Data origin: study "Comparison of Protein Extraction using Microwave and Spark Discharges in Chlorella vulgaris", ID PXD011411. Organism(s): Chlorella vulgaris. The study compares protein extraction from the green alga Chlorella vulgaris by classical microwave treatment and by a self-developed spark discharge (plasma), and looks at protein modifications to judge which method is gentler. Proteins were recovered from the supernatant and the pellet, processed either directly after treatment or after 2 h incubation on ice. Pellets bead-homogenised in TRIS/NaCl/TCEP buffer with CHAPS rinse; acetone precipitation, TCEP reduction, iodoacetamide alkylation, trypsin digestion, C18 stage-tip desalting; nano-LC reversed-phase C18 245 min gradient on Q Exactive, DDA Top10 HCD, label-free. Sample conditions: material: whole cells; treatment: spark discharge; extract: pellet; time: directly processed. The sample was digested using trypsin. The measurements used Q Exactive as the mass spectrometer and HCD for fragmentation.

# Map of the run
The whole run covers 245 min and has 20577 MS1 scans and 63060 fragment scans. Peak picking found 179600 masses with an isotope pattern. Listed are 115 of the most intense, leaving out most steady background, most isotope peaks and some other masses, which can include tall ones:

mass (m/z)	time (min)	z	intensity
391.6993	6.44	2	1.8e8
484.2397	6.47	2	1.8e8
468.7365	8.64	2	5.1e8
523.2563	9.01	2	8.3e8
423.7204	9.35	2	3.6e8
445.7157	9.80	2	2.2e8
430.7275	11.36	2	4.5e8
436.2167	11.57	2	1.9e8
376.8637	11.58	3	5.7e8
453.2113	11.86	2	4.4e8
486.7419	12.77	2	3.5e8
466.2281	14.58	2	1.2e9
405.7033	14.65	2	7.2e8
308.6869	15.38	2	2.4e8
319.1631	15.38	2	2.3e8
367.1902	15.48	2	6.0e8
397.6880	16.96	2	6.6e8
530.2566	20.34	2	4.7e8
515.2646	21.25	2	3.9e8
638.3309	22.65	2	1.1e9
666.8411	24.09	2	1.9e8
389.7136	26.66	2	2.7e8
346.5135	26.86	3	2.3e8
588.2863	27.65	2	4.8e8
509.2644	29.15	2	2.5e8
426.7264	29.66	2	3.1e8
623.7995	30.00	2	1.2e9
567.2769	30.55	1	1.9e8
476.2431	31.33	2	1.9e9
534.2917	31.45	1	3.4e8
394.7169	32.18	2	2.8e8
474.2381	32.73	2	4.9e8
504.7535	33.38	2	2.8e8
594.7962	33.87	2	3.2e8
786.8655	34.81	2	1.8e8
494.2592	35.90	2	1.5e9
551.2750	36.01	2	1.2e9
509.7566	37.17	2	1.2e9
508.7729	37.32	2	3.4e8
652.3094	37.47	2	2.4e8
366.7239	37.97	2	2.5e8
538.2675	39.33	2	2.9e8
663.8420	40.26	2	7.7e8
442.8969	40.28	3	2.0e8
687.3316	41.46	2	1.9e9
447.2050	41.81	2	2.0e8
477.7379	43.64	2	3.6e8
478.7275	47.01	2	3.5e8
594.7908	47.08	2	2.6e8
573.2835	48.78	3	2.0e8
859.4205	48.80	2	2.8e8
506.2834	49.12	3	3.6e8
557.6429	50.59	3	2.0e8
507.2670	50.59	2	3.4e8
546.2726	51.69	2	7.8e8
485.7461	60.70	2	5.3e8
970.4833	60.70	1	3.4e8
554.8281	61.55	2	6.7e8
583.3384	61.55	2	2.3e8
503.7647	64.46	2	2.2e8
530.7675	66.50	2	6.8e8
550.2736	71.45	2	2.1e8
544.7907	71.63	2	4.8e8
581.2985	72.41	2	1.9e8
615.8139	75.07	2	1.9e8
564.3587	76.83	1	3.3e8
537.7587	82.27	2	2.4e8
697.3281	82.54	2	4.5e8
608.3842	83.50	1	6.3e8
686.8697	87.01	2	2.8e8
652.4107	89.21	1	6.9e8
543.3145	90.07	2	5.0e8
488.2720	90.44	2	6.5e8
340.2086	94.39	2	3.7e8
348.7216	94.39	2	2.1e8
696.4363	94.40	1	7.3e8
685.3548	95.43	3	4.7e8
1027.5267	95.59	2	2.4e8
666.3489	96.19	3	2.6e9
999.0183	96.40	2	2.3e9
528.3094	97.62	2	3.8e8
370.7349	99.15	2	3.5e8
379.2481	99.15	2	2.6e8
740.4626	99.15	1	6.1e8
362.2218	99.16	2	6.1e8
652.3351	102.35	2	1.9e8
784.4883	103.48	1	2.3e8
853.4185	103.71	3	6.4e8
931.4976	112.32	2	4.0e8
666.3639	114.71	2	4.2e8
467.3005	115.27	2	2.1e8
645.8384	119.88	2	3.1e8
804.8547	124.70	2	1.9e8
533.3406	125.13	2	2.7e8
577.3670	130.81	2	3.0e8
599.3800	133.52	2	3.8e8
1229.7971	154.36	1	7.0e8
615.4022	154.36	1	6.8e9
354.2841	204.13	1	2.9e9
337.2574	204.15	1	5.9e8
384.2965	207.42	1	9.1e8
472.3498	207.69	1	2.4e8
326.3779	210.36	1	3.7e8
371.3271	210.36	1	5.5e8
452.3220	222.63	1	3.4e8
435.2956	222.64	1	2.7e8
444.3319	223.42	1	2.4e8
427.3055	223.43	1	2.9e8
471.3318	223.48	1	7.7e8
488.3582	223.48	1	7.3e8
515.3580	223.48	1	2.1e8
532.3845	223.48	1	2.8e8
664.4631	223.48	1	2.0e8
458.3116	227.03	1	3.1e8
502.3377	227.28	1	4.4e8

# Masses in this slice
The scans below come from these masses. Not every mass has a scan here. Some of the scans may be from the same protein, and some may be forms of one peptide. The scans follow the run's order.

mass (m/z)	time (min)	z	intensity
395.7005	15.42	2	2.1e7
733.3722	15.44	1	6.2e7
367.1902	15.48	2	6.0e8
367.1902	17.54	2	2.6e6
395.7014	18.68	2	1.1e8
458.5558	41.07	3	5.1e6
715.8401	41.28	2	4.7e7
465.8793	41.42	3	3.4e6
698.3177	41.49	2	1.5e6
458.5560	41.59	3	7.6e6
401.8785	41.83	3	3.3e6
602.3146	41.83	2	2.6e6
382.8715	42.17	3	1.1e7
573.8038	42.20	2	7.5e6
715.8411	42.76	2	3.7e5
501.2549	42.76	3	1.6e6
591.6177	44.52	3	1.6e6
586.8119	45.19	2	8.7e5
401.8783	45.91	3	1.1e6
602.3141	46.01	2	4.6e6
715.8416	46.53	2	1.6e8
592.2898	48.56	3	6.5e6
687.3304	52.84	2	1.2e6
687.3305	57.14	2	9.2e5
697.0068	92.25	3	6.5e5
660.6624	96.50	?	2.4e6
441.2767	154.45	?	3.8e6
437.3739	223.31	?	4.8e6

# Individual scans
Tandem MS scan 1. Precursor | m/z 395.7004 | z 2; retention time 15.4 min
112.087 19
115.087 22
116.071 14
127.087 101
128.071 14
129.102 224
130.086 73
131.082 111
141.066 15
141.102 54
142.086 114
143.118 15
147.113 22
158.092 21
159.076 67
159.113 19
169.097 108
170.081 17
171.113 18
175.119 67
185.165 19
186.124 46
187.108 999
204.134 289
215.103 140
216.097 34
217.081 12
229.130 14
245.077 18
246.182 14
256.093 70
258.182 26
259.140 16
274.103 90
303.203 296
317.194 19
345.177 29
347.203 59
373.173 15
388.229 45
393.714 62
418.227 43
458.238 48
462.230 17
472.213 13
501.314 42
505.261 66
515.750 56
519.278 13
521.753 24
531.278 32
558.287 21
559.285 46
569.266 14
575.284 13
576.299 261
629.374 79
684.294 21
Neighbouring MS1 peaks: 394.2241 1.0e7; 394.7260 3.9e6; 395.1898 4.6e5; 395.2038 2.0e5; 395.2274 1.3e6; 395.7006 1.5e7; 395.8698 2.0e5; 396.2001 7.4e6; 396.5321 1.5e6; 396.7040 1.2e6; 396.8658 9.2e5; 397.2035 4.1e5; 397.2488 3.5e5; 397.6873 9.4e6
Candidates, best first: {"DVASDVK(cam)": 0.40, "DVASD(cam)VK": 0.30}
From: Antifreeze protein (D9Q98_008220, A0A9D4TG85), if the peptide is right
Labelled peaks, taking the likeliest candidate: 187.108 a2 | 303.203 y2 | 204.134 y1 | 576.299 y5 | 215.103 b2 | 131.082 internal AS-CO | 274.103 internal ASD | 256.093 internal ASD-H2O | 159.076 internal AS | 505.261 y4 | 186.124 y1-H2O | 418.227 y3 | 345.177 a4 | 558.287 y5-H2O | 171.113 internal VA | 143.118 internal VA-CO | 373.173 b4 | 141.066 internal AS-H2O

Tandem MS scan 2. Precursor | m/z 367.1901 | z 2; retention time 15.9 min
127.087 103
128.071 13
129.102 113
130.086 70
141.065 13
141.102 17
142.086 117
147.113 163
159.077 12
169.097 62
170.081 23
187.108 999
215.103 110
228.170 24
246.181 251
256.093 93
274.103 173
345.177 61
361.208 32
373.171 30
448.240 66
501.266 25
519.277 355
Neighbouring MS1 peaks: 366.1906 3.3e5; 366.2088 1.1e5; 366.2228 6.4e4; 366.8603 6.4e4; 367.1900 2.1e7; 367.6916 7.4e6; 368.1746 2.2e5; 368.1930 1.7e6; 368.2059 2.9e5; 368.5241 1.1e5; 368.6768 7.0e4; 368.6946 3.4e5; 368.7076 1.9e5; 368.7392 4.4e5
Candidates, best first: {"DVASDVK": 0.99}
From: Antifreeze protein (D9Q98_008220, A0A9D4TG85)
Labelled peaks: 187.108 a2 | 519.277 y5 | 246.181 y2 | 274.103 internal ASD | 147.113 y1 | 129.102 y1-H2O | 215.103 b2 | 256.093 internal ASD-H2O | 130.086 y1-NH3 | 448.240 y4 | 345.177 a4 | 361.208 y3 | 373.171 b4 | 501.266 y5-H2O | 228.170 y2-H2O | 141.065 internal AS-H2O | 159.077 internal AS

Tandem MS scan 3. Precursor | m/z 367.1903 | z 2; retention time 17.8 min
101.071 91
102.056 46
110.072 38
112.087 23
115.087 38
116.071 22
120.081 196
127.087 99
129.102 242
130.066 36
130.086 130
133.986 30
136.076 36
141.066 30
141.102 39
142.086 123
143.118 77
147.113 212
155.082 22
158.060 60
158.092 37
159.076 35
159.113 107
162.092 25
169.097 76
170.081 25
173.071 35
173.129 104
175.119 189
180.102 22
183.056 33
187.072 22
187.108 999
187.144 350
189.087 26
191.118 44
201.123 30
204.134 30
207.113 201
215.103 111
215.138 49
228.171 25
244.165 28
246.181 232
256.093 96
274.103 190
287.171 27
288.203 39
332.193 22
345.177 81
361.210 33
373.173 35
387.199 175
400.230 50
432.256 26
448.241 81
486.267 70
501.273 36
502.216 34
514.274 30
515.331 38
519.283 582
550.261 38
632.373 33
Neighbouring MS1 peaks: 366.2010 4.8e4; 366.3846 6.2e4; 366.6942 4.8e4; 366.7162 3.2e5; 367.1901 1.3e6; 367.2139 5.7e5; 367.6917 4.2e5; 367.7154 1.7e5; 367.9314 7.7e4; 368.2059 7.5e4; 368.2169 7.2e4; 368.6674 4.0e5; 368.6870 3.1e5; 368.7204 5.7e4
The same precursor as scan 2, but 2 min later. The peaks in common include scan 2's b2, b4, y1, y2, y3, y4 and y5.
Candidates, best first: {"DVASDVK": 0.99}
From: Antifreeze protein (D9Q98_008220, A0A9D4TG85)
Labelled peaks: 187.108 a2 | 519.283 y5 | 129.102 y1-H2O | 246.181 y2 | 147.113 y1 | 274.103 internal ASD | 130.086 y1-NH3 | 215.103 b2 | 256.093 internal ASD-H2O | 448.241 y4 | 345.177 a4 | 501.273 y5-H2O | 373.173 b4 | 361.210 y3 | 228.171 y2-H2O

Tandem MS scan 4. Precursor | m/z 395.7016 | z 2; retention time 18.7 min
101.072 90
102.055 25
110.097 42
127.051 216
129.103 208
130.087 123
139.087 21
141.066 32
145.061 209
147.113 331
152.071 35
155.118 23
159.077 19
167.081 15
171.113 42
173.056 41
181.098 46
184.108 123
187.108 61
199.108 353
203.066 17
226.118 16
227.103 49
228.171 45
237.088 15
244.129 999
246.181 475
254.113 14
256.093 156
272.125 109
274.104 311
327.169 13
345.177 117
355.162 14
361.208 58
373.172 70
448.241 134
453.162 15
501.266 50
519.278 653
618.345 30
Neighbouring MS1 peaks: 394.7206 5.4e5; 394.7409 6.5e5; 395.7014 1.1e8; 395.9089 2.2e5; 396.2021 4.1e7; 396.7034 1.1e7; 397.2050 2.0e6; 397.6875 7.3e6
Compared with scan 3, the neutral mass is about 57.02 Da heavier. Recurring here: scan 3's y1, y2, y3, y4 and y5. Shifted by that mass: that scan's b2 to 272.125.
Candidates, best first: {"(cam)-DVASDVK": 0.80, "D(cam)VASDVK": 0.05}
From: Antifreeze protein (D9Q98_008220, A0A9D4TG85)
Labelled peaks, taking the likeliest candidate: 244.129 a2 | 519.278 y5 | 246.181 y2 | 147.113 y1 | 274.104 internal ASD | 145.061 a1 | 129.103 y1-H2O | 256.093 internal ASD-H2O | 448.241 y4 | 130.087 y1-NH3 | 272.125 b2 | 373.172 internal VASD | 361.208 y3 | 501.266 y5-H2O | 228.171 y2-H2O | 171.113 internal VA | 173.056 b1 | 141.066 internal AS-H2O | 618.345 y6 | 159.077 internal AS | 203.066 internal SD | 254.113 b2-H2O

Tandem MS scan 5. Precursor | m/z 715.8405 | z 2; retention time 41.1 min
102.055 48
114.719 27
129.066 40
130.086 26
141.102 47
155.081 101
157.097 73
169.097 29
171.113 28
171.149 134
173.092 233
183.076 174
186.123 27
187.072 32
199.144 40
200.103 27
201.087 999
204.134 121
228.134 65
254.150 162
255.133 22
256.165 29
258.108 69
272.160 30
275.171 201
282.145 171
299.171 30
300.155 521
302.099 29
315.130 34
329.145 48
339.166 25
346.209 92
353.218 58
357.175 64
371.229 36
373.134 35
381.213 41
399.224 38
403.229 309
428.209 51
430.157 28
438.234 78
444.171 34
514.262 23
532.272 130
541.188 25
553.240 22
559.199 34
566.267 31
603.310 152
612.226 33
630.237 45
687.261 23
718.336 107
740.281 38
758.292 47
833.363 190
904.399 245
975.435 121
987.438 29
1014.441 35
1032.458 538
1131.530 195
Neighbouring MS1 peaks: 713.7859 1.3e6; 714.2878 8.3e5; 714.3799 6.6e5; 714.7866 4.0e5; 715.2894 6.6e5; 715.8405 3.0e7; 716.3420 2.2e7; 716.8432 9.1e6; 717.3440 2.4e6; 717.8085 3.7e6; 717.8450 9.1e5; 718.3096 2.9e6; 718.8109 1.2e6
Candidates, best first: none found

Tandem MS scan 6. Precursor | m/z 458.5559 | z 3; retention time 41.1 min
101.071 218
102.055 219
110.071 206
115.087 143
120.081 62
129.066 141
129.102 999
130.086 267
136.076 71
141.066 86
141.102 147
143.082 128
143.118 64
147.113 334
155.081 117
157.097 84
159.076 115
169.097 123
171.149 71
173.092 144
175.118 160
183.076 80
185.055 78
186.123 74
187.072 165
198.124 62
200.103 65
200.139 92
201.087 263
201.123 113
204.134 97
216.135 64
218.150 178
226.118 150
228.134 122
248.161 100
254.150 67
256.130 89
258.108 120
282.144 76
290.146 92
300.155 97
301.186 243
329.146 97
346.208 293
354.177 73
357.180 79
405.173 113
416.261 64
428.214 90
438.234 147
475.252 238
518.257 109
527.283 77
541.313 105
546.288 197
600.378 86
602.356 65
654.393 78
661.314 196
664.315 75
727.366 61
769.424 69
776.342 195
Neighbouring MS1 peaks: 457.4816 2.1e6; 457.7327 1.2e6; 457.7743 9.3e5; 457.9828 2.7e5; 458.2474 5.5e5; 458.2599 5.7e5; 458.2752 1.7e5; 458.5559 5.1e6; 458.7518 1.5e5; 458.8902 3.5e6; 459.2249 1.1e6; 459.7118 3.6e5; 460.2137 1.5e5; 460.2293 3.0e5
Candidates, best first: {"EAVVGAADDAEGAAK": 0.99}
From: Antifreeze protein (D9Q98_008220, A0A9D4TG85)
Labelled peaks: 129.102 y1-H2O | 147.113 y1 | 346.208 y4 | 130.086 y1-NH3 | 201.087 b2 | 475.252 y5 | 102.055 a1 | 546.288 y6 | 661.314 y7 | 776.342 y8 | 218.150 y2 | 438.234 b5-H2O | 173.092 a2 | 228.134 internal VGA | 258.108 internal AAD | 201.123 y2-NH3 | 329.146 internal AEGA | 300.155 b3 | 200.139 y2-H2O | 183.076 b2-H2O | 527.283 b6 | 282.144 b3-H2O | 200.103 internal GAA

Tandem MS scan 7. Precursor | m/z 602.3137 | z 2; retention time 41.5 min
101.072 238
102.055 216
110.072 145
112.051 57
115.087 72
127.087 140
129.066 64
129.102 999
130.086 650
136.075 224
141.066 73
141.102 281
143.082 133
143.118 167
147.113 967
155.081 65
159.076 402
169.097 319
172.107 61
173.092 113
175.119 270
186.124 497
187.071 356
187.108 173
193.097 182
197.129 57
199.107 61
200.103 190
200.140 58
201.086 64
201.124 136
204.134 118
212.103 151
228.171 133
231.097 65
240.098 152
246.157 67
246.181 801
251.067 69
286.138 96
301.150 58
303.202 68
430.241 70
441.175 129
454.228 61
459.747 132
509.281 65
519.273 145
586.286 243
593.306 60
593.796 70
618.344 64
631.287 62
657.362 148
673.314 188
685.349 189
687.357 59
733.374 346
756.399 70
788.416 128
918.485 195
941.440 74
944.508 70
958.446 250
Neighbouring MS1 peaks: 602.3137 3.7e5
Against scan 3, this peptide measures about 470.25 Da heavier. Shared peaks include that scan's y1, y2 and y5. Moved by the same mass: scan 3's b2 to 685.349 (b6 here), y4 to 918.485 (y8 here).
Candidates, best first: {"DAVK(cam)DVASDVK": 0.90}
From: Antifreeze protein (D9Q98_008220, A0A9D4TG85)
Labelled peaks: 129.102 y1-H2O | 147.113 y1 | 246.181 y2 | 130.086 y1-NH3 | 159.076 a2 | 187.071 b2 | 733.374 y7 | 958.446 b9 | 586.286 b5 | 918.485 y8 | 685.349 b6 | 519.273 y5 | 228.171 y2-H2O | 459.747 y8 2+ | 286.138 b3 | 593.796 parent-NH3 2+ | 509.281 y9 2+ | 618.344 y6 | 454.228 b4-NH3 | 593.306 parent-H2O 2+ | 301.150 internal K(cam)D

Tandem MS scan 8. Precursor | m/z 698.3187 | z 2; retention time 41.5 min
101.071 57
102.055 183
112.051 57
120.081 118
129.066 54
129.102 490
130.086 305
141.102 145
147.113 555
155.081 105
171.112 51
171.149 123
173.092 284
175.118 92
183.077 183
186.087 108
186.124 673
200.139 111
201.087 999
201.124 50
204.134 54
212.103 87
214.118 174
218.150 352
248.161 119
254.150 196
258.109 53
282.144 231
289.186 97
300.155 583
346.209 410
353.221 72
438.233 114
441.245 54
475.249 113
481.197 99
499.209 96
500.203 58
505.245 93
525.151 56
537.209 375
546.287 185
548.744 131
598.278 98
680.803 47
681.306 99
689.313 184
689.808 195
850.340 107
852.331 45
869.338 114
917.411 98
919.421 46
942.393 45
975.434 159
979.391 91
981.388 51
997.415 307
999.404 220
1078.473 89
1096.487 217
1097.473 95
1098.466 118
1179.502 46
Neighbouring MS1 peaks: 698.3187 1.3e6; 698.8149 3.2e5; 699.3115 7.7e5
Relative to scan 6, this peptide measures about 21.98 Da heavier. Shared peaks include scan 6's b2, b3, y1, y2, y4, y5 and y6.
Candidates, best first: {"EAVVGAADDAEGAAK + a sodium ion in place of a proton (+21.982 Da) (site open)": 0.90}
From: Antifreeze protein (D9Q98_008220, A0A9D4TG85)
Labelled peaks: 201.087 b2 | 300.155 b3 | 147.113 y1 | 129.102 y1-H2O | 346.209 y4 | 218.150 y2 | 997.415 y11 | 130.086 y1-NH3 | 173.092 a2 | 282.144 b3-H2O | 1096.487 y12 | 689.808 parent-NH3 2+ | 546.287 y6 | 689.313 parent-H2O 2+ | 102.055 a1 | 183.077 b2-H2O | 548.744 y12 2+ | 438.233 b5-H2O | 475.249 y5 | 200.139 y2-H2O | 850.340 b9 | 598.278 y13 2+ | 289.186 y3 | 499.209 y11 2+ | 979.391 y11-H2O | 1078.473 y12-H2O | 101.071 internal GA-CO | 129.066 internal GA | 258.109 internal AEG | 171.112 internal AV | 201.124 y2-NH3 | 852.331 y9-NH3

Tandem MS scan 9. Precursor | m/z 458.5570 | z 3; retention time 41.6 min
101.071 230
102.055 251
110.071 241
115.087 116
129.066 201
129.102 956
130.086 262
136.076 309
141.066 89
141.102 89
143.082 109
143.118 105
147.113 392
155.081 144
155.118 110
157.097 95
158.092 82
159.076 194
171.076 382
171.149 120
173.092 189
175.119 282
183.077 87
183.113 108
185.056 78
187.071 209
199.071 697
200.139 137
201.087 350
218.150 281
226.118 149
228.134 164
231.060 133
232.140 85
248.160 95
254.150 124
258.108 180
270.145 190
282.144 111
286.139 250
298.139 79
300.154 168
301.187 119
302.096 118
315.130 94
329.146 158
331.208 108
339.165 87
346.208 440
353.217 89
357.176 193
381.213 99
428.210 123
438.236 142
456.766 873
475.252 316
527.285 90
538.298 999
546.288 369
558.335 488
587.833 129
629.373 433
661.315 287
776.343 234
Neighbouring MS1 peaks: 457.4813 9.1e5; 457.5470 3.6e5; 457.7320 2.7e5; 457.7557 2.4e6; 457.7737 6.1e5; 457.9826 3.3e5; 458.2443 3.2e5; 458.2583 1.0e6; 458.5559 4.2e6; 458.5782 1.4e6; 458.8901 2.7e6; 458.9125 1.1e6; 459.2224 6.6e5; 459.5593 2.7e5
The same precursor as scan 6. Recurring here: scan 6's b6, y1, y2, y4, y5, y6, y7 and y8.
Candidates, best first: {"EAVVGAADDAEGAAK": 0.99}
From: Antifreeze protein (D9Q98_008220, A0A9D4TG85)
Labelled peaks: 129.102 y1-H2O | 346.208 y4 | 147.113 y1 | 546.288 y6 | 201.087 b2 | 475.252 y5 | 661.315 y7 | 218.150 y2 | 130.086 y1-NH3 | 102.055 a1 | 776.343 y8 | 173.092 a2 | 258.108 internal AAD | 300.154 b3 | 228.134 internal VGA | 329.146 internal AEGA | 438.236 b5-H2O | 200.139 y2-H2O | 302.096 internal ADD | 282.144 b3-H2O | 381.213 b4-H2O | 315.130 internal GAAD | 527.285 b6 | 183.077 b2-H2O

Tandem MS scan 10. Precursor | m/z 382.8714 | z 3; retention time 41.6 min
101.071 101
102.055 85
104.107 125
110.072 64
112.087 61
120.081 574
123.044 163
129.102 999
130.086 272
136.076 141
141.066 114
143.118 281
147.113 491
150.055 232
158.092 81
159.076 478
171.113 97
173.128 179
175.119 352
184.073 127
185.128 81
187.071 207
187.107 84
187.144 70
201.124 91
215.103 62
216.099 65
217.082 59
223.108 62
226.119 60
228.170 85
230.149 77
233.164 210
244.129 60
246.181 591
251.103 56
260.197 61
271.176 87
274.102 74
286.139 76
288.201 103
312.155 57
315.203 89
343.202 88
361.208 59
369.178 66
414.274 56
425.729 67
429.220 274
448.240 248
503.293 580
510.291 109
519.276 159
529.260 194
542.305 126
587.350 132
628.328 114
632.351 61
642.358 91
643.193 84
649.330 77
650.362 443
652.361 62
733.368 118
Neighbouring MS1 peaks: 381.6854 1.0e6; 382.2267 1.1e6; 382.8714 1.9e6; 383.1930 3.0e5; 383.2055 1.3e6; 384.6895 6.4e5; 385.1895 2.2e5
Compared with scan 7, the neutral mass is about 57.02 Da lighter. Recurring here: scan 7's b2, b3, y1, y2, y5 and y7. Moved by the same mass: that scan's b5 to 529.260, b6 to 628.328.
Candidates, best first: {"DAVKDVASDVK": 0.99}
From: Antifreeze protein (D9Q98_008220, A0A9D4TG85)
Labelled peaks: 129.102 y1-H2O | 246.181 y2 | 147.113 y1 | 159.076 a2 | 130.086 y1-NH3 | 448.240 y4 | 187.071 b2 | 529.260 b5 | 519.276 y5 | 733.368 y7 | 628.328 b6 | 228.170 y2-H2O | 286.139 b3 | 274.102 internal ASD | 361.208 y3

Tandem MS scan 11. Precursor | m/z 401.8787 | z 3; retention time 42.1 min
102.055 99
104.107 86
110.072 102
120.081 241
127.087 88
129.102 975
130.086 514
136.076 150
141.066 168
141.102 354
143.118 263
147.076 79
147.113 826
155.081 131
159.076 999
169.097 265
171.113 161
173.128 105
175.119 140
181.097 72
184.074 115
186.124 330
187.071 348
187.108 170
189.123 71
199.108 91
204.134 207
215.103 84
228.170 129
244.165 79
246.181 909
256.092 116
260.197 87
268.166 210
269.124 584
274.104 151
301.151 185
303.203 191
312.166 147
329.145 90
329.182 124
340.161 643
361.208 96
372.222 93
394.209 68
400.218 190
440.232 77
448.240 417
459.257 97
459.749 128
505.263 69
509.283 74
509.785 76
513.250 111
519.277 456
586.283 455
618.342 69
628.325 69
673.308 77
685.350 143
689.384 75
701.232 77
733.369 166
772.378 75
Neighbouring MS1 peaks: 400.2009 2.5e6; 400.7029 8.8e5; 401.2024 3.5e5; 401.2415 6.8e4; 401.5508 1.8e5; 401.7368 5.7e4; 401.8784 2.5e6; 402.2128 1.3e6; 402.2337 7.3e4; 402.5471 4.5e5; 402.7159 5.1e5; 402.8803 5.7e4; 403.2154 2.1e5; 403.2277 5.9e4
Same neutral mass as scan 7, in a different charge state. The peaks in common include scan 7's b6, y1, y2, y5, y6, y7, y8 2+ and y9 2+.
Candidates, best first: {"DAVK(cam)DVASDVK": 0.75, "DAVKD(cam)VASDVK": 0.15}
From: Antifreeze protein (D9Q98_008220, A0A9D4TG85)
Labelled peaks, taking the likeliest candidate: 159.076 a2 | 129.102 y1-H2O | 246.181 y2 | 147.113 y1 | 130.086 y1-NH3 | 519.277 y5 | 586.283 b5 | 448.240 y4 | 187.071 b2 | 400.218 internal VK(cam)D | 733.369 y7 | 274.104 internal ASD | 685.350 b6 | 228.170 y2-H2O | 459.749 y8 2+ | 256.092 internal ASD-H2O | 361.208 y3 | 509.785 y9 2+ M+1 | 509.283 y9 2+ | 618.342 y6

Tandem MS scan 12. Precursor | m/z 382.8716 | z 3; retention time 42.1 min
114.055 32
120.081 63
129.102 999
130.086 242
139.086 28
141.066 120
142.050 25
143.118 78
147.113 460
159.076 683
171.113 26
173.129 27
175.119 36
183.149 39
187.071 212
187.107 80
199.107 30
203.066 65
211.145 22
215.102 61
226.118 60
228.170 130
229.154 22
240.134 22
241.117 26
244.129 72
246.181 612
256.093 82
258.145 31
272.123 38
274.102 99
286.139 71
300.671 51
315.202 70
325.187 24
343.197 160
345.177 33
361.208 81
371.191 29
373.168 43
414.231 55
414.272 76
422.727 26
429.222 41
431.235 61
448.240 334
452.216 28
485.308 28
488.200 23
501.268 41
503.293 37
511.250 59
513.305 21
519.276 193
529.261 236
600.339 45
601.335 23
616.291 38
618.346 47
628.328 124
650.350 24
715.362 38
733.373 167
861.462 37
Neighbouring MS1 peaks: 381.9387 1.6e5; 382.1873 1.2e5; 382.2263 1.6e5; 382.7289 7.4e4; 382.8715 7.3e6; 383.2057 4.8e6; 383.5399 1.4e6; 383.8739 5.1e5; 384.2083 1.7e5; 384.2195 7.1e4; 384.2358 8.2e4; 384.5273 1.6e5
Same precursor as scan 10. Shared peaks include that scan's b5, b6, y1, y2, y3, y4, y5 and y7.
Candidates, best first: {"DAVKDVASDVK": 0.99}
From: Antifreeze protein (D9Q98_008220, A0A9D4TG85)
Labelled peaks: 129.102 y1-H2O | 159.076 a2 | 246.181 y2 | 147.113 y1 | 448.240 y4 | 130.086 y1-NH3 | 529.261 b5 | 187.071 b2 | 519.276 y5 | 733.373 y7 | 343.197 y3-H2O | 228.170 y2-H2O | 628.328 b6 | 274.102 internal ASD | 256.093 internal ASD-H2O | 361.208 y3 | 187.107 internal DV-CO | 143.118 internal AV-CO | 244.129 internal KD | 286.139 b3 | 203.066 internal SD | 215.102 internal DV | 431.235 y8 2+ | 511.250 b5-H2O | 414.231 b4 | 300.671 y6-H2O 2+ | 618.346 y6 | 600.339 y6-H2O | 501.268 y5-H2O | 715.362 y7-H2O | 861.462 y8 | 258.145 a3 | 199.107 b4-NH3 2+ | 171.113 internal AV | 422.727 y8-NH3 2+ | 229.154 y2-NH3

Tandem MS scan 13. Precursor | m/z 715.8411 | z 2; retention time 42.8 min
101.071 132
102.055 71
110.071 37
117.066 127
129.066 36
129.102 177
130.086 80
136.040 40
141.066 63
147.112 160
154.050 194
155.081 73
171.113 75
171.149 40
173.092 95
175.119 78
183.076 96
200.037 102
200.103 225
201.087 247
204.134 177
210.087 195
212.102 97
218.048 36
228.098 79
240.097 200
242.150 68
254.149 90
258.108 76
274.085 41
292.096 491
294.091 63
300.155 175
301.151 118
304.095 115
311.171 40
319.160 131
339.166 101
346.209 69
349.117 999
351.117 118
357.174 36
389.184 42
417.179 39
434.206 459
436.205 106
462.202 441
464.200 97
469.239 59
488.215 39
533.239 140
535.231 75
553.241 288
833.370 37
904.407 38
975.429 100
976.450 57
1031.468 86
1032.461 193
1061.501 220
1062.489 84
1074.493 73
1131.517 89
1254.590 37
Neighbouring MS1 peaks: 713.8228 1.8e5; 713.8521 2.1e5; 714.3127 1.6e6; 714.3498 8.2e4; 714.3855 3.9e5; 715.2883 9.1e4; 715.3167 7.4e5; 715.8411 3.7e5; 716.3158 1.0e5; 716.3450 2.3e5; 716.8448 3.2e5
Candidates, best first: {"EAVVGAADDAE(cam)GAAK": 0.30, "EAVVGAADD(cam)AEGAAK": 0.25, "EAVVGAAD(cam)DAEGAAK": 0.20}
From: Antifreeze protein (D9Q98_008220, A0A9D4TG85), if the peptide is right
Labelled peaks, taking the likeliest candidate: 201.087 b2 | 1032.461 y11 | 129.102 y1-H2O | 300.155 b3 | 147.112 y1 | 975.429 y10 | 183.076 b2-H2O | 173.092 a2 | 1131.517 y12 | 130.086 y1-NH3 | 102.055 a1 | 346.209 y4 | 417.179 y8 2+ | 488.215 y10 2+ | 904.407 y9 | 833.370 y8

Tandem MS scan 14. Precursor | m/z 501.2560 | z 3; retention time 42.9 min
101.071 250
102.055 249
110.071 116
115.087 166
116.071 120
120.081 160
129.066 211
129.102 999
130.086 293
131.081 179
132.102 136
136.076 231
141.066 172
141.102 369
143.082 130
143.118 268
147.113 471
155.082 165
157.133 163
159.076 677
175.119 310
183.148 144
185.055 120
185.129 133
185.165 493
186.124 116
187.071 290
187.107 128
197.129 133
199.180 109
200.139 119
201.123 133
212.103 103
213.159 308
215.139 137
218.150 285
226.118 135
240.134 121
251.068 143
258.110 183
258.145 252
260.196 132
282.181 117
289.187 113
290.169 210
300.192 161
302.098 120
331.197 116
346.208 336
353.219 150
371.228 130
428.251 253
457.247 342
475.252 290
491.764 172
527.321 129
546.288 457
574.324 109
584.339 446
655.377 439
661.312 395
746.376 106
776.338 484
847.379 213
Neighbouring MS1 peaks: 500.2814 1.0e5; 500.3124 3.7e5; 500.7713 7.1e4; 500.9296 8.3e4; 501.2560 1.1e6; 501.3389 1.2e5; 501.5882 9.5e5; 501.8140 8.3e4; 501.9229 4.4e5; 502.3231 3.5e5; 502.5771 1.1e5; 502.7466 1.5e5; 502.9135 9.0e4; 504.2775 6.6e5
Compared with scan 9, the neutral mass is about 128.10 Da heavier. The peaks in common include scan 9's y1, y2, y4, y5, y6, y7 and y8. Shifted by that mass: that scan's b3 to 428.251 (b4 here), b6 to 655.377 (b7 here).
Candidates, best first: {"KEAVVGAADDAEGAAK": 0.99}
From: Antifreeze protein (D9Q98_008220, A0A9D4TG85)
Labelled peaks: 129.102 y1-H2O | 776.338 y8 | 147.113 y1 | 546.288 y6 | 584.339 b6 | 655.377 b7 | 661.312 y7 | 346.208 y4 | 130.086 y1-NH3 | 475.252 y5 | 218.150 y2 | 428.251 b4 | 258.145 b2 | 102.055 imm(E) | 847.379 y9 | 258.110 internal AAD | 201.123 y2-NH3 | 527.321 b5 | 240.134 b2-H2O | 302.098 internal ADD | 200.139 y2-H2O | 289.187 y3

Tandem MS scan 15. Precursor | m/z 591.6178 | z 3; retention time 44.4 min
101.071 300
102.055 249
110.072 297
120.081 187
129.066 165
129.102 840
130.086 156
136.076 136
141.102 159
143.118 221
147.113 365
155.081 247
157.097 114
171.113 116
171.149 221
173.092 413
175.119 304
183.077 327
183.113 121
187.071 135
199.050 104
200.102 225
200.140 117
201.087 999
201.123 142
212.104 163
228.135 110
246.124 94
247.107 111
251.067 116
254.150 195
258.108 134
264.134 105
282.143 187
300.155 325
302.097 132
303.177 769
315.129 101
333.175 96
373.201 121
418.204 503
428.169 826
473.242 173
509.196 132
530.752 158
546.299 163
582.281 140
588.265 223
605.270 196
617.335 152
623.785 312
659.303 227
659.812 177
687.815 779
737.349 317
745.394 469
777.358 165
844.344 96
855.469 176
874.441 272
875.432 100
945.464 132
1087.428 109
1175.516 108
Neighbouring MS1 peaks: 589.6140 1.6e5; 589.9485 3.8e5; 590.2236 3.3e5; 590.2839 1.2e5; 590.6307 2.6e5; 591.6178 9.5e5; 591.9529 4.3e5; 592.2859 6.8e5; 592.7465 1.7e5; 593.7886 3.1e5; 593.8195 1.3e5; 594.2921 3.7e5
Relative to scan 9, the neutral mass is about 399.18 Da heavier. The peaks in common include that scan's b2 and b3. Shifted by that mass: scan 9's y1 to 546.299 (y5 here), y2 to 617.335 (y6 here), y4 to 745.394 (y8 here), y5 to 874.441 (y9 here), y6 to 945.464 (y10 here).
Candidates, best first: {"EAVVGAADDAEGAAKDAGR": 0.99}
From: Antifreeze protein (D9Q98_008220, A0A9D4TG85)
Labelled peaks: 201.087 b2 | 129.102 internal VG-CO | 687.815 y15 2+ | 303.177 y3 | 418.204 y4 | 745.394 y8 | 173.092 a2 | 183.077 b2-H2O | 300.155 b3 | 737.349 y16 2+ | 623.785 y13 2+ | 175.119 y1 | 101.071 internal GA-CO | 874.441 y9 | 102.055 a1 | 659.303 y14 2+ | 200.102 internal GAA | 588.265 y12 2+ | 143.118 internal AV-CO | 282.143 b3-H2O | 473.242 y10 2+ | 129.066 internal GA | 546.299 y5 | 530.752 y11 2+ | 617.335 y6 | 187.071 internal AD | 258.108 internal AAD | 945.464 y10 | 302.097 internal ADD | 373.201 y8 2+ | 200.140 internal AK | 171.113 internal AV | 157.097 internal VG | 228.135 internal VGA | 1175.516 y12 | 315.129 internal GAAD

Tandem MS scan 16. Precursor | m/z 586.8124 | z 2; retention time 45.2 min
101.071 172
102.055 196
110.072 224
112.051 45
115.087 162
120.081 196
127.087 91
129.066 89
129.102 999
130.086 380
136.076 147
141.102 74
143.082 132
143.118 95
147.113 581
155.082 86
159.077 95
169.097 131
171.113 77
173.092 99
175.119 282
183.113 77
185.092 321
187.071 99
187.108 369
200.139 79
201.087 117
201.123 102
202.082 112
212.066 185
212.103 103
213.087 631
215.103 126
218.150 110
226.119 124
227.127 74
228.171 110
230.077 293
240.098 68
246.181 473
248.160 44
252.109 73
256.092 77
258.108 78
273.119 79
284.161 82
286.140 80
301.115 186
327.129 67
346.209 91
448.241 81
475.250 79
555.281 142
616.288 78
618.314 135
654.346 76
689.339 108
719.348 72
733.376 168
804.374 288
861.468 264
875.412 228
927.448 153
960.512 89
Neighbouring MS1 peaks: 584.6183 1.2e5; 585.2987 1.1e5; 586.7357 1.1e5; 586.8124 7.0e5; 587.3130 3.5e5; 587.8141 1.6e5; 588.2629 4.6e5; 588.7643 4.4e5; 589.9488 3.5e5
Relative to scan 12, this peptide measures about 26.02 Da heavier. Recurring here: scan 12's y1, y2, y4, y7 and y8. Moved by the same mass: scan 12's b2 to 213.087, b5 to 555.281, b6 to 654.346.
Candidates, best first: {"(+26)-DAVKDVASDVK": 0.80}
From: Antifreeze protein (D9Q98_008220, A0A9D4TG85), if the peptide is right
Labelled peaks: 129.102 y1-H2O | 213.087 b2 | 147.113 y1 | 246.181 y2 | 130.086 y1-NH3 | 185.092 a2 | 861.468 y8 | 733.376 y7 | 927.448 b9 | 555.281 b5 | 228.171 y2-H2O | 284.161 a3 | 448.241 y4 | 286.140 internal DVA | 654.346 b6

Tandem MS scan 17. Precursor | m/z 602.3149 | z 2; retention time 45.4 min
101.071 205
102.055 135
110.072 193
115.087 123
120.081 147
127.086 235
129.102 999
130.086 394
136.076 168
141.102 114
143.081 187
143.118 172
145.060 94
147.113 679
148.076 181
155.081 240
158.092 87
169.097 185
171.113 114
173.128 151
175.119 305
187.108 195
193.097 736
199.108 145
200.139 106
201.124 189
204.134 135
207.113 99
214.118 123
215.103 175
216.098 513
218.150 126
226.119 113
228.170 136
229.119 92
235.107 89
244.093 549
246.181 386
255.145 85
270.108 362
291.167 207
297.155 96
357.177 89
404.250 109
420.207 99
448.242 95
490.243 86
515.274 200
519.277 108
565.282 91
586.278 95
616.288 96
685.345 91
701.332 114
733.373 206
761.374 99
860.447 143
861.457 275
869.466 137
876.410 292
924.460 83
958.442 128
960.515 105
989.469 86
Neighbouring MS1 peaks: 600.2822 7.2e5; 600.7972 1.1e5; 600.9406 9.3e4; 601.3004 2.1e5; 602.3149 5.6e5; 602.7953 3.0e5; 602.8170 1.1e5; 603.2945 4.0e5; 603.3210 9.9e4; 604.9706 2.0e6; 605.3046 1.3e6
Candidates, best first: {"(cam)-DAVKDVASDVK": 0.50, "D(cam)AVKDVASDVK": 0.20}
From: Antifreeze protein (D9Q98_008220, A0A9D4TG85), if the peptide is right
Labelled peaks, taking the likeliest candidate: 129.102 y1-H2O | 147.113 y1 | 244.093 b2 | 216.098 a2 | 130.086 y1-NH3 | 246.181 y2 | 861.457 y8 | 733.373 y7 | 228.170 y2-H2O | 958.442 b9 | 519.277 y5 | 448.242 y4 | 586.278 b5 | 145.060 a1 | 685.345 b6

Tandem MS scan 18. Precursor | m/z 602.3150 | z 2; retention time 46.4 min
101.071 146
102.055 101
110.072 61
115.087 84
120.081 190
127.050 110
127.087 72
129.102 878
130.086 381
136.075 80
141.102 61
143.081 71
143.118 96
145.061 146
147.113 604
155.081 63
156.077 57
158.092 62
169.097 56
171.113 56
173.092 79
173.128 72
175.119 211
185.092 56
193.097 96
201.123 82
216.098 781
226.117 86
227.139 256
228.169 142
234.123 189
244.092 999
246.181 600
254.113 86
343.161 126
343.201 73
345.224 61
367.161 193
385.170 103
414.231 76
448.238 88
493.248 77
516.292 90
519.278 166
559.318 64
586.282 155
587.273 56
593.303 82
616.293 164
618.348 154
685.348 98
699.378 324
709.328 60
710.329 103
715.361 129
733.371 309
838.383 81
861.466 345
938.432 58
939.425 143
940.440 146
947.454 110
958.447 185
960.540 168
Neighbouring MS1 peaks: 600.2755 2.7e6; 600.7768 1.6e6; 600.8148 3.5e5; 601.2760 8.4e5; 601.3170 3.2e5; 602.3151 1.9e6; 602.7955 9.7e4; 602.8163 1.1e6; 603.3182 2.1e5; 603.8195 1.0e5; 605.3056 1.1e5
The same precursor as scan 7, but 5 min later. A modification may sit on another residue here, which would move the fragments between the two sites. The peaks in common include that scan's b5, b6, b9, y1, y2, y5, y6 and y7.
Candidates, best first: {"(cam)-DAVKDVASDVK": 0.85}
From: Antifreeze protein (D9Q98_008220, A0A9D4TG85)
Labelled peaks: 244.092 b2 | 129.102 y1-H2O | 216.098 a2 | 147.113 y1 | 246.181 y2 | 130.086 y1-NH3 | 861.466 y8 | 733.371 y7 | 958.447 b9 | 960.540 y9 | 519.278 y5 | 586.282 b5 | 618.348 y6 | 940.440 b9-H2O | 145.061 a1 | 228.169 y2-H2O | 715.361 y7-H2O | 343.161 b3 | 685.348 b6 | 143.118 internal AV-CO | 516.292 y10 2+ | 448.238 y4 | 593.303 parent-H2O 2+ | 414.231 internal AVKD | 343.201 y3-H2O | 171.113 internal AV

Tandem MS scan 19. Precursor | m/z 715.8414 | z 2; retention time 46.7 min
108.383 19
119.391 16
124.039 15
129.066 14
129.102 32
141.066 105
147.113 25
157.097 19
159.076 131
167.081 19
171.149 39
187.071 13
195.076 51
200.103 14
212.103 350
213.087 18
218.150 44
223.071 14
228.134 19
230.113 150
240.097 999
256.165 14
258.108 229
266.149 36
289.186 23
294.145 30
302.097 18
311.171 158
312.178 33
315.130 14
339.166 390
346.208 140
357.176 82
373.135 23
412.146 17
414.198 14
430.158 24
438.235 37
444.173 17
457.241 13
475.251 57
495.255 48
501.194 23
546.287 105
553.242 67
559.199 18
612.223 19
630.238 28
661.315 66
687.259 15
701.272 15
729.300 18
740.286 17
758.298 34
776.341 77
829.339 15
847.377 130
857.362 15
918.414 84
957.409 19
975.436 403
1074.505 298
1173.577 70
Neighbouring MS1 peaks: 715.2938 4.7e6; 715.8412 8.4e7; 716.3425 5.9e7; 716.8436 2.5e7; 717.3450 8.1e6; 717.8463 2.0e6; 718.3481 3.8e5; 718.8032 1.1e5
Compared with scan 9, this peptide measures about 57.02 Da heavier. The peaks in common include scan 9's y1, y2, y4, y5, y6, y7 and y8. Shifted by that mass: that scan's b2 to 258.108, b3 to 357.176.
Candidates, best first: {"E(cam)AVVGAADDAEGAAK": 0.55, "(cam)-EAVVGAADDAEGAAK": 0.30}
From: Antifreeze protein (D9Q98_008220, A0A9D4TG85)
Labelled peaks, taking the likeliest candidate: 240.097 b2-H2O | 975.436 y11 | 339.166 b3-H2O | 1074.505 y12 | 258.108 b2 | 230.113 a2 | 346.208 y4 | 159.076 a1 | 847.377 y9 | 546.287 y6 | 918.414 y10 | 357.176 b3 | 776.341 y8 | 1173.577 y13 | 661.315 y7 | 475.251 y5 | 495.255 b5-H2O | 218.150 y2 | 438.235 b4-H2O | 129.102 y1-H2O | 147.113 y1 | 373.135 internal AADD | 289.186 y3 | 228.134 internal VGA | 157.097 internal VG | 302.097 internal ADD | 315.130 internal GAAD | 129.066 internal GA | 200.103 internal GAA | 256.165 internal VVG | 187.071 internal AD | 457.241 y5-H2O

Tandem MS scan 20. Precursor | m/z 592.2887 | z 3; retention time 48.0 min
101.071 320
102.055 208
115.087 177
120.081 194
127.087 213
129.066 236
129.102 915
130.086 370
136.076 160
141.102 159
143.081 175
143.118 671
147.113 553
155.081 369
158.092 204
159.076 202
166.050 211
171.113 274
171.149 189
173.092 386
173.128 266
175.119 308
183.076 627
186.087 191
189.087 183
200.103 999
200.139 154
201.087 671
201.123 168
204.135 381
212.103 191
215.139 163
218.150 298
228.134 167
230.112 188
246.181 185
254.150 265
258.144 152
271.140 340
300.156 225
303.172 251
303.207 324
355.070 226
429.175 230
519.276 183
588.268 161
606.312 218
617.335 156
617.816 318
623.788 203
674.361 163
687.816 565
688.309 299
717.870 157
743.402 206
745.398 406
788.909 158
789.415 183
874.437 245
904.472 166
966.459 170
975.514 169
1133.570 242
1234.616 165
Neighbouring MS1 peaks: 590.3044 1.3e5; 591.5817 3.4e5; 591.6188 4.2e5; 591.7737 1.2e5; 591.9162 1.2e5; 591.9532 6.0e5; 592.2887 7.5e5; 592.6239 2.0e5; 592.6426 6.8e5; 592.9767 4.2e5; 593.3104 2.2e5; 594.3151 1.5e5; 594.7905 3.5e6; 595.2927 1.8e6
Candidates, best first: {"EAVVGAADDAEGAAKDAGR isolated at M+2": 0.99}
From: Antifreeze protein (D9Q98_008220, A0A9D4TG85)
Labelled peaks: 200.103 internal GAA | 201.087 b2 | 183.076 b2-H2O | 687.816 y15 2+ | 745.398 y8 | 173.092 a2 | 175.119 y1 | 874.437 y9 | 300.156 b3 | 102.055 a1 | 158.092 y1-NH3 | 623.788 y13 2+ | 228.134 internal VGA | 588.268 y12 2+ | 617.335 y6

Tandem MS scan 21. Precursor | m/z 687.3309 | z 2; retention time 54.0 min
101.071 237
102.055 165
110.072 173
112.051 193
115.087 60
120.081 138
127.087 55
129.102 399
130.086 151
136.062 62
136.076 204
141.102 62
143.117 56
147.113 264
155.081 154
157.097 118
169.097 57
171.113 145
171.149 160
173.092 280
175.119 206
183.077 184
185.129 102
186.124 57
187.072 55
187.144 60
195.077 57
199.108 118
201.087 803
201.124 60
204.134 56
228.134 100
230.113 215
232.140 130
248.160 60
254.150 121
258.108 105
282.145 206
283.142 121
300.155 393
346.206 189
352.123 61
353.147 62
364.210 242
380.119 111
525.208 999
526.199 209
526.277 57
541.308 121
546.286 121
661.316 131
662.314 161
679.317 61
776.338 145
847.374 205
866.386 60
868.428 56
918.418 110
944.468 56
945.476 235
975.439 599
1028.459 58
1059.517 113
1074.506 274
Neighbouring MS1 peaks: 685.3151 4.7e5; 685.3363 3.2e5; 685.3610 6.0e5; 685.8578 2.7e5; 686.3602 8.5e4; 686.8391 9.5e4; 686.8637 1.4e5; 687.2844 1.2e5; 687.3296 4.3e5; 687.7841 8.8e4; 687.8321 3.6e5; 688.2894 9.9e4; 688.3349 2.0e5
The same neutral mass as scan 6, in a different charge state, but 13 min later. The peaks in common include that scan's b2, b3, y1, y4, y6, y7 and y8.
Candidates, best first: {"EAVVGAADDAEGAAK": 0.99}
From: Antifreeze protein (D9Q98_008220, A0A9D4TG85)
Labelled peaks: 201.087 b2 | 975.439 y11 | 129.102 y1-H2O | 300.155 b3 | 173.092 a2 | 1074.506 y12 | 147.113 y1 | 282.145 b3-H2O | 847.374 y9 | 346.206 y4 | 183.077 b2-H2O | 102.055 a1 | 130.086 y1-NH3 | 171.113 internal AV | 776.338 y8 | 661.316 y7 | 546.286 y6 | 157.097 internal VG | 918.418 y10 | 258.108 internal AAD | 228.134 internal VGA | 201.124 y2-NH3 | 1028.459 b11 | 143.117 internal AV-CO | 187.072 internal AD

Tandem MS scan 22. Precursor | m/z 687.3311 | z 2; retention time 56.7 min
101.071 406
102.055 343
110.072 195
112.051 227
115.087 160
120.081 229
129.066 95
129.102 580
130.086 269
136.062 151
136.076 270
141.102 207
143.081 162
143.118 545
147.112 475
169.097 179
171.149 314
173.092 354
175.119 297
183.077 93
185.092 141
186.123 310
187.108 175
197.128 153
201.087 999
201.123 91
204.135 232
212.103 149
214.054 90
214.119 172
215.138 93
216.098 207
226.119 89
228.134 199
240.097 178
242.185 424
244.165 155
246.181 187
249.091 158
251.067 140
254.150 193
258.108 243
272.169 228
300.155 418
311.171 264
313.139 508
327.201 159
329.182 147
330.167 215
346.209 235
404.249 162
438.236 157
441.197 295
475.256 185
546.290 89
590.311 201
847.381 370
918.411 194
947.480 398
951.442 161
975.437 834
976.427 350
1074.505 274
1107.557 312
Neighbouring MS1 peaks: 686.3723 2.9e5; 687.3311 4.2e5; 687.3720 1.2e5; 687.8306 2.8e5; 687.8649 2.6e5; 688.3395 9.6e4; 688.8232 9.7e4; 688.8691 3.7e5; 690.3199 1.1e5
Same precursor as scan 21, but 3 min later. Recurring here: that scan's b3, y1, y4, y6, y9, y10, y11 and y12.
Candidates, best first: {"EAVVGAADDAEGAAK": 0.99}
From: Antifreeze protein (D9Q98_008220, A0A9D4TG85)
Labelled peaks: 201.087 b2 | 975.437 y11 | 129.102 y1-H2O | 147.112 y1 | 300.155 b3 | 847.381 y9 | 173.092 a2 | 102.055 a1 | 1074.505 y12 | 130.086 y1-NH3 | 258.108 internal AAD | 346.209 y4 | 228.134 internal VGA | 918.411 y10 | 475.256 y5 | 327.201 internal AVVG | 438.236 b5-H2O | 329.182 y4-NH3 | 183.077 b2-H2O | 201.123 y2-NH3 | 546.290 y6

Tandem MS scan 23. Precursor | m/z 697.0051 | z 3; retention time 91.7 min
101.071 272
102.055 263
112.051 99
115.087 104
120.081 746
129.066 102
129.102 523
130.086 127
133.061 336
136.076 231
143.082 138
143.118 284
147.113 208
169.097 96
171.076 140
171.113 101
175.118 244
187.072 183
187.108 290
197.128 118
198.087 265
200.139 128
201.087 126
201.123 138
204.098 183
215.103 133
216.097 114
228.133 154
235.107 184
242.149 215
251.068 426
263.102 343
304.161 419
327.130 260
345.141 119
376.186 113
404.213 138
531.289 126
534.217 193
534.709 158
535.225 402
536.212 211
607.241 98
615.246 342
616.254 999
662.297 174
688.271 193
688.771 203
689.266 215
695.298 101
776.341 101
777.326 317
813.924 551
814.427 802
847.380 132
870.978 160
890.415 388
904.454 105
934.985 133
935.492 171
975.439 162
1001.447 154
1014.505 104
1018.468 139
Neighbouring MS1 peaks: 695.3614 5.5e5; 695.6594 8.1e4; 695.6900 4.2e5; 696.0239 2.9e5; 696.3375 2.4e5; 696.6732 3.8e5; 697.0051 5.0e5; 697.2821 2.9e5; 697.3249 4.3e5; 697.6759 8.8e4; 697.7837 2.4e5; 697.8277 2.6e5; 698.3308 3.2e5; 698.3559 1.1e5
Candidates, best first: {"DVASDVKEAVVGAADDAEGAAK isolated at M+1": 0.85}
From: Antifreeze protein (D9Q98_008220, A0A9D4TG85)
Labelled peaks: 129.102 y1-H2O | 187.108 a2 | 102.055 imm(E) | 147.113 y1 | 975.439 y11 | 201.123 y2-NH3 | 215.103 b2 | 847.380 y9 | 200.139 y2-H2O | 130.086 y1-NH3 | 1014.505 b10 | 776.341 y8

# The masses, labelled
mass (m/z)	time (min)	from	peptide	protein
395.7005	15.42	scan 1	DVASDVK(cam) (only a guess)	Antifreeze protein (A0A9D4TG85), if the peptide is right
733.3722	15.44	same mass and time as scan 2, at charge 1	DVASDVK	Antifreeze protein (A0A9D4TG85)
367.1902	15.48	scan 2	DVASDVK	Antifreeze protein (A0A9D4TG85)
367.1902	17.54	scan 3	DVASDVK	Antifreeze protein (A0A9D4TG85)
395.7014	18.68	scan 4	(cam)-DVASDVK (site uncertain)	Antifreeze protein (A0A9D4TG85)
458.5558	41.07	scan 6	EAVVGAADDAEGAAK	Antifreeze protein (A0A9D4TG85)
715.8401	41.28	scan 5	unknown	-
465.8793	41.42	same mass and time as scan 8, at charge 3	EAVVGAADDAEGAAK with a sodium ion in place of a proton (+21.982 Da) (unlocalised)	Antifreeze protein (A0A9D4TG85)
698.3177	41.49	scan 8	EAVVGAADDAEGAAK with a sodium ion in place of a proton (+21.982 Da) (unlocalised)	Antifreeze protein (A0A9D4TG85)
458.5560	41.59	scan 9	EAVVGAADDAEGAAK	Antifreeze protein (A0A9D4TG85)
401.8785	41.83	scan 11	DAVK(cam)DVASDVK (site uncertain)	Antifreeze protein (A0A9D4TG85)
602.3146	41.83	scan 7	DAVK(cam)DVASDVK	Antifreeze protein (A0A9D4TG85)
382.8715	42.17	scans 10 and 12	DAVKDVASDVK	Antifreeze protein (A0A9D4TG85)
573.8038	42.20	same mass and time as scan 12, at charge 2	DAVKDVASDVK	Antifreeze protein (A0A9D4TG85)
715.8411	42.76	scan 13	EAVVGAADDAE(cam)GAAK (only a guess)	Antifreeze protein (A0A9D4TG85), if the peptide is right
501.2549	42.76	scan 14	KEAVVGAADDAEGAAK	Antifreeze protein (A0A9D4TG85)
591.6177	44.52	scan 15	EAVVGAADDAEGAAKDAGR	Antifreeze protein (A0A9D4TG85)
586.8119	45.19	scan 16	(+26)-DAVKDVASDVK (uncertain)	Antifreeze protein (A0A9D4TG85), if the peptide is right
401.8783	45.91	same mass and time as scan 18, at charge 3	(cam)-DAVKDVASDVK	Antifreeze protein (A0A9D4TG85)
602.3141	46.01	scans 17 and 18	(cam)-DAVKDVASDVK	Antifreeze protein (A0A9D4TG85)
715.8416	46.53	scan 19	E(cam)AVVGAADDAEGAAK (site uncertain)	Antifreeze protein (A0A9D4TG85)
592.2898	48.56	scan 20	EAVVGAADDAEGAAKDAGR isolated at M+2	Antifreeze protein (A0A9D4TG85)
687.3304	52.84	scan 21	EAVVGAADDAEGAAK	Antifreeze protein (A0A9D4TG85)
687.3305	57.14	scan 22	EAVVGAADDAEGAAK	Antifreeze protein (A0A9D4TG85)
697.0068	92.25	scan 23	DVASDVKEAVVGAADDAEGAAK isolated at M+1	Antifreeze protein (A0A9D4TG85)
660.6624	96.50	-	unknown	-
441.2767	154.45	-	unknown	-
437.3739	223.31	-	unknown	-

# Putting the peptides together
- Scans 2, 3, 4, 6, 7, 8, 9, 10, 11, 12, 14, 15, 18, 19, 20, 21, 22 and 23: 6 peptides of Antifreeze protein (D9Q98_008220, A0A9D4TG85). These scans cover residues 56-85 of its 179 residues. Scans 1, 13, 16 and 17 may belong here too.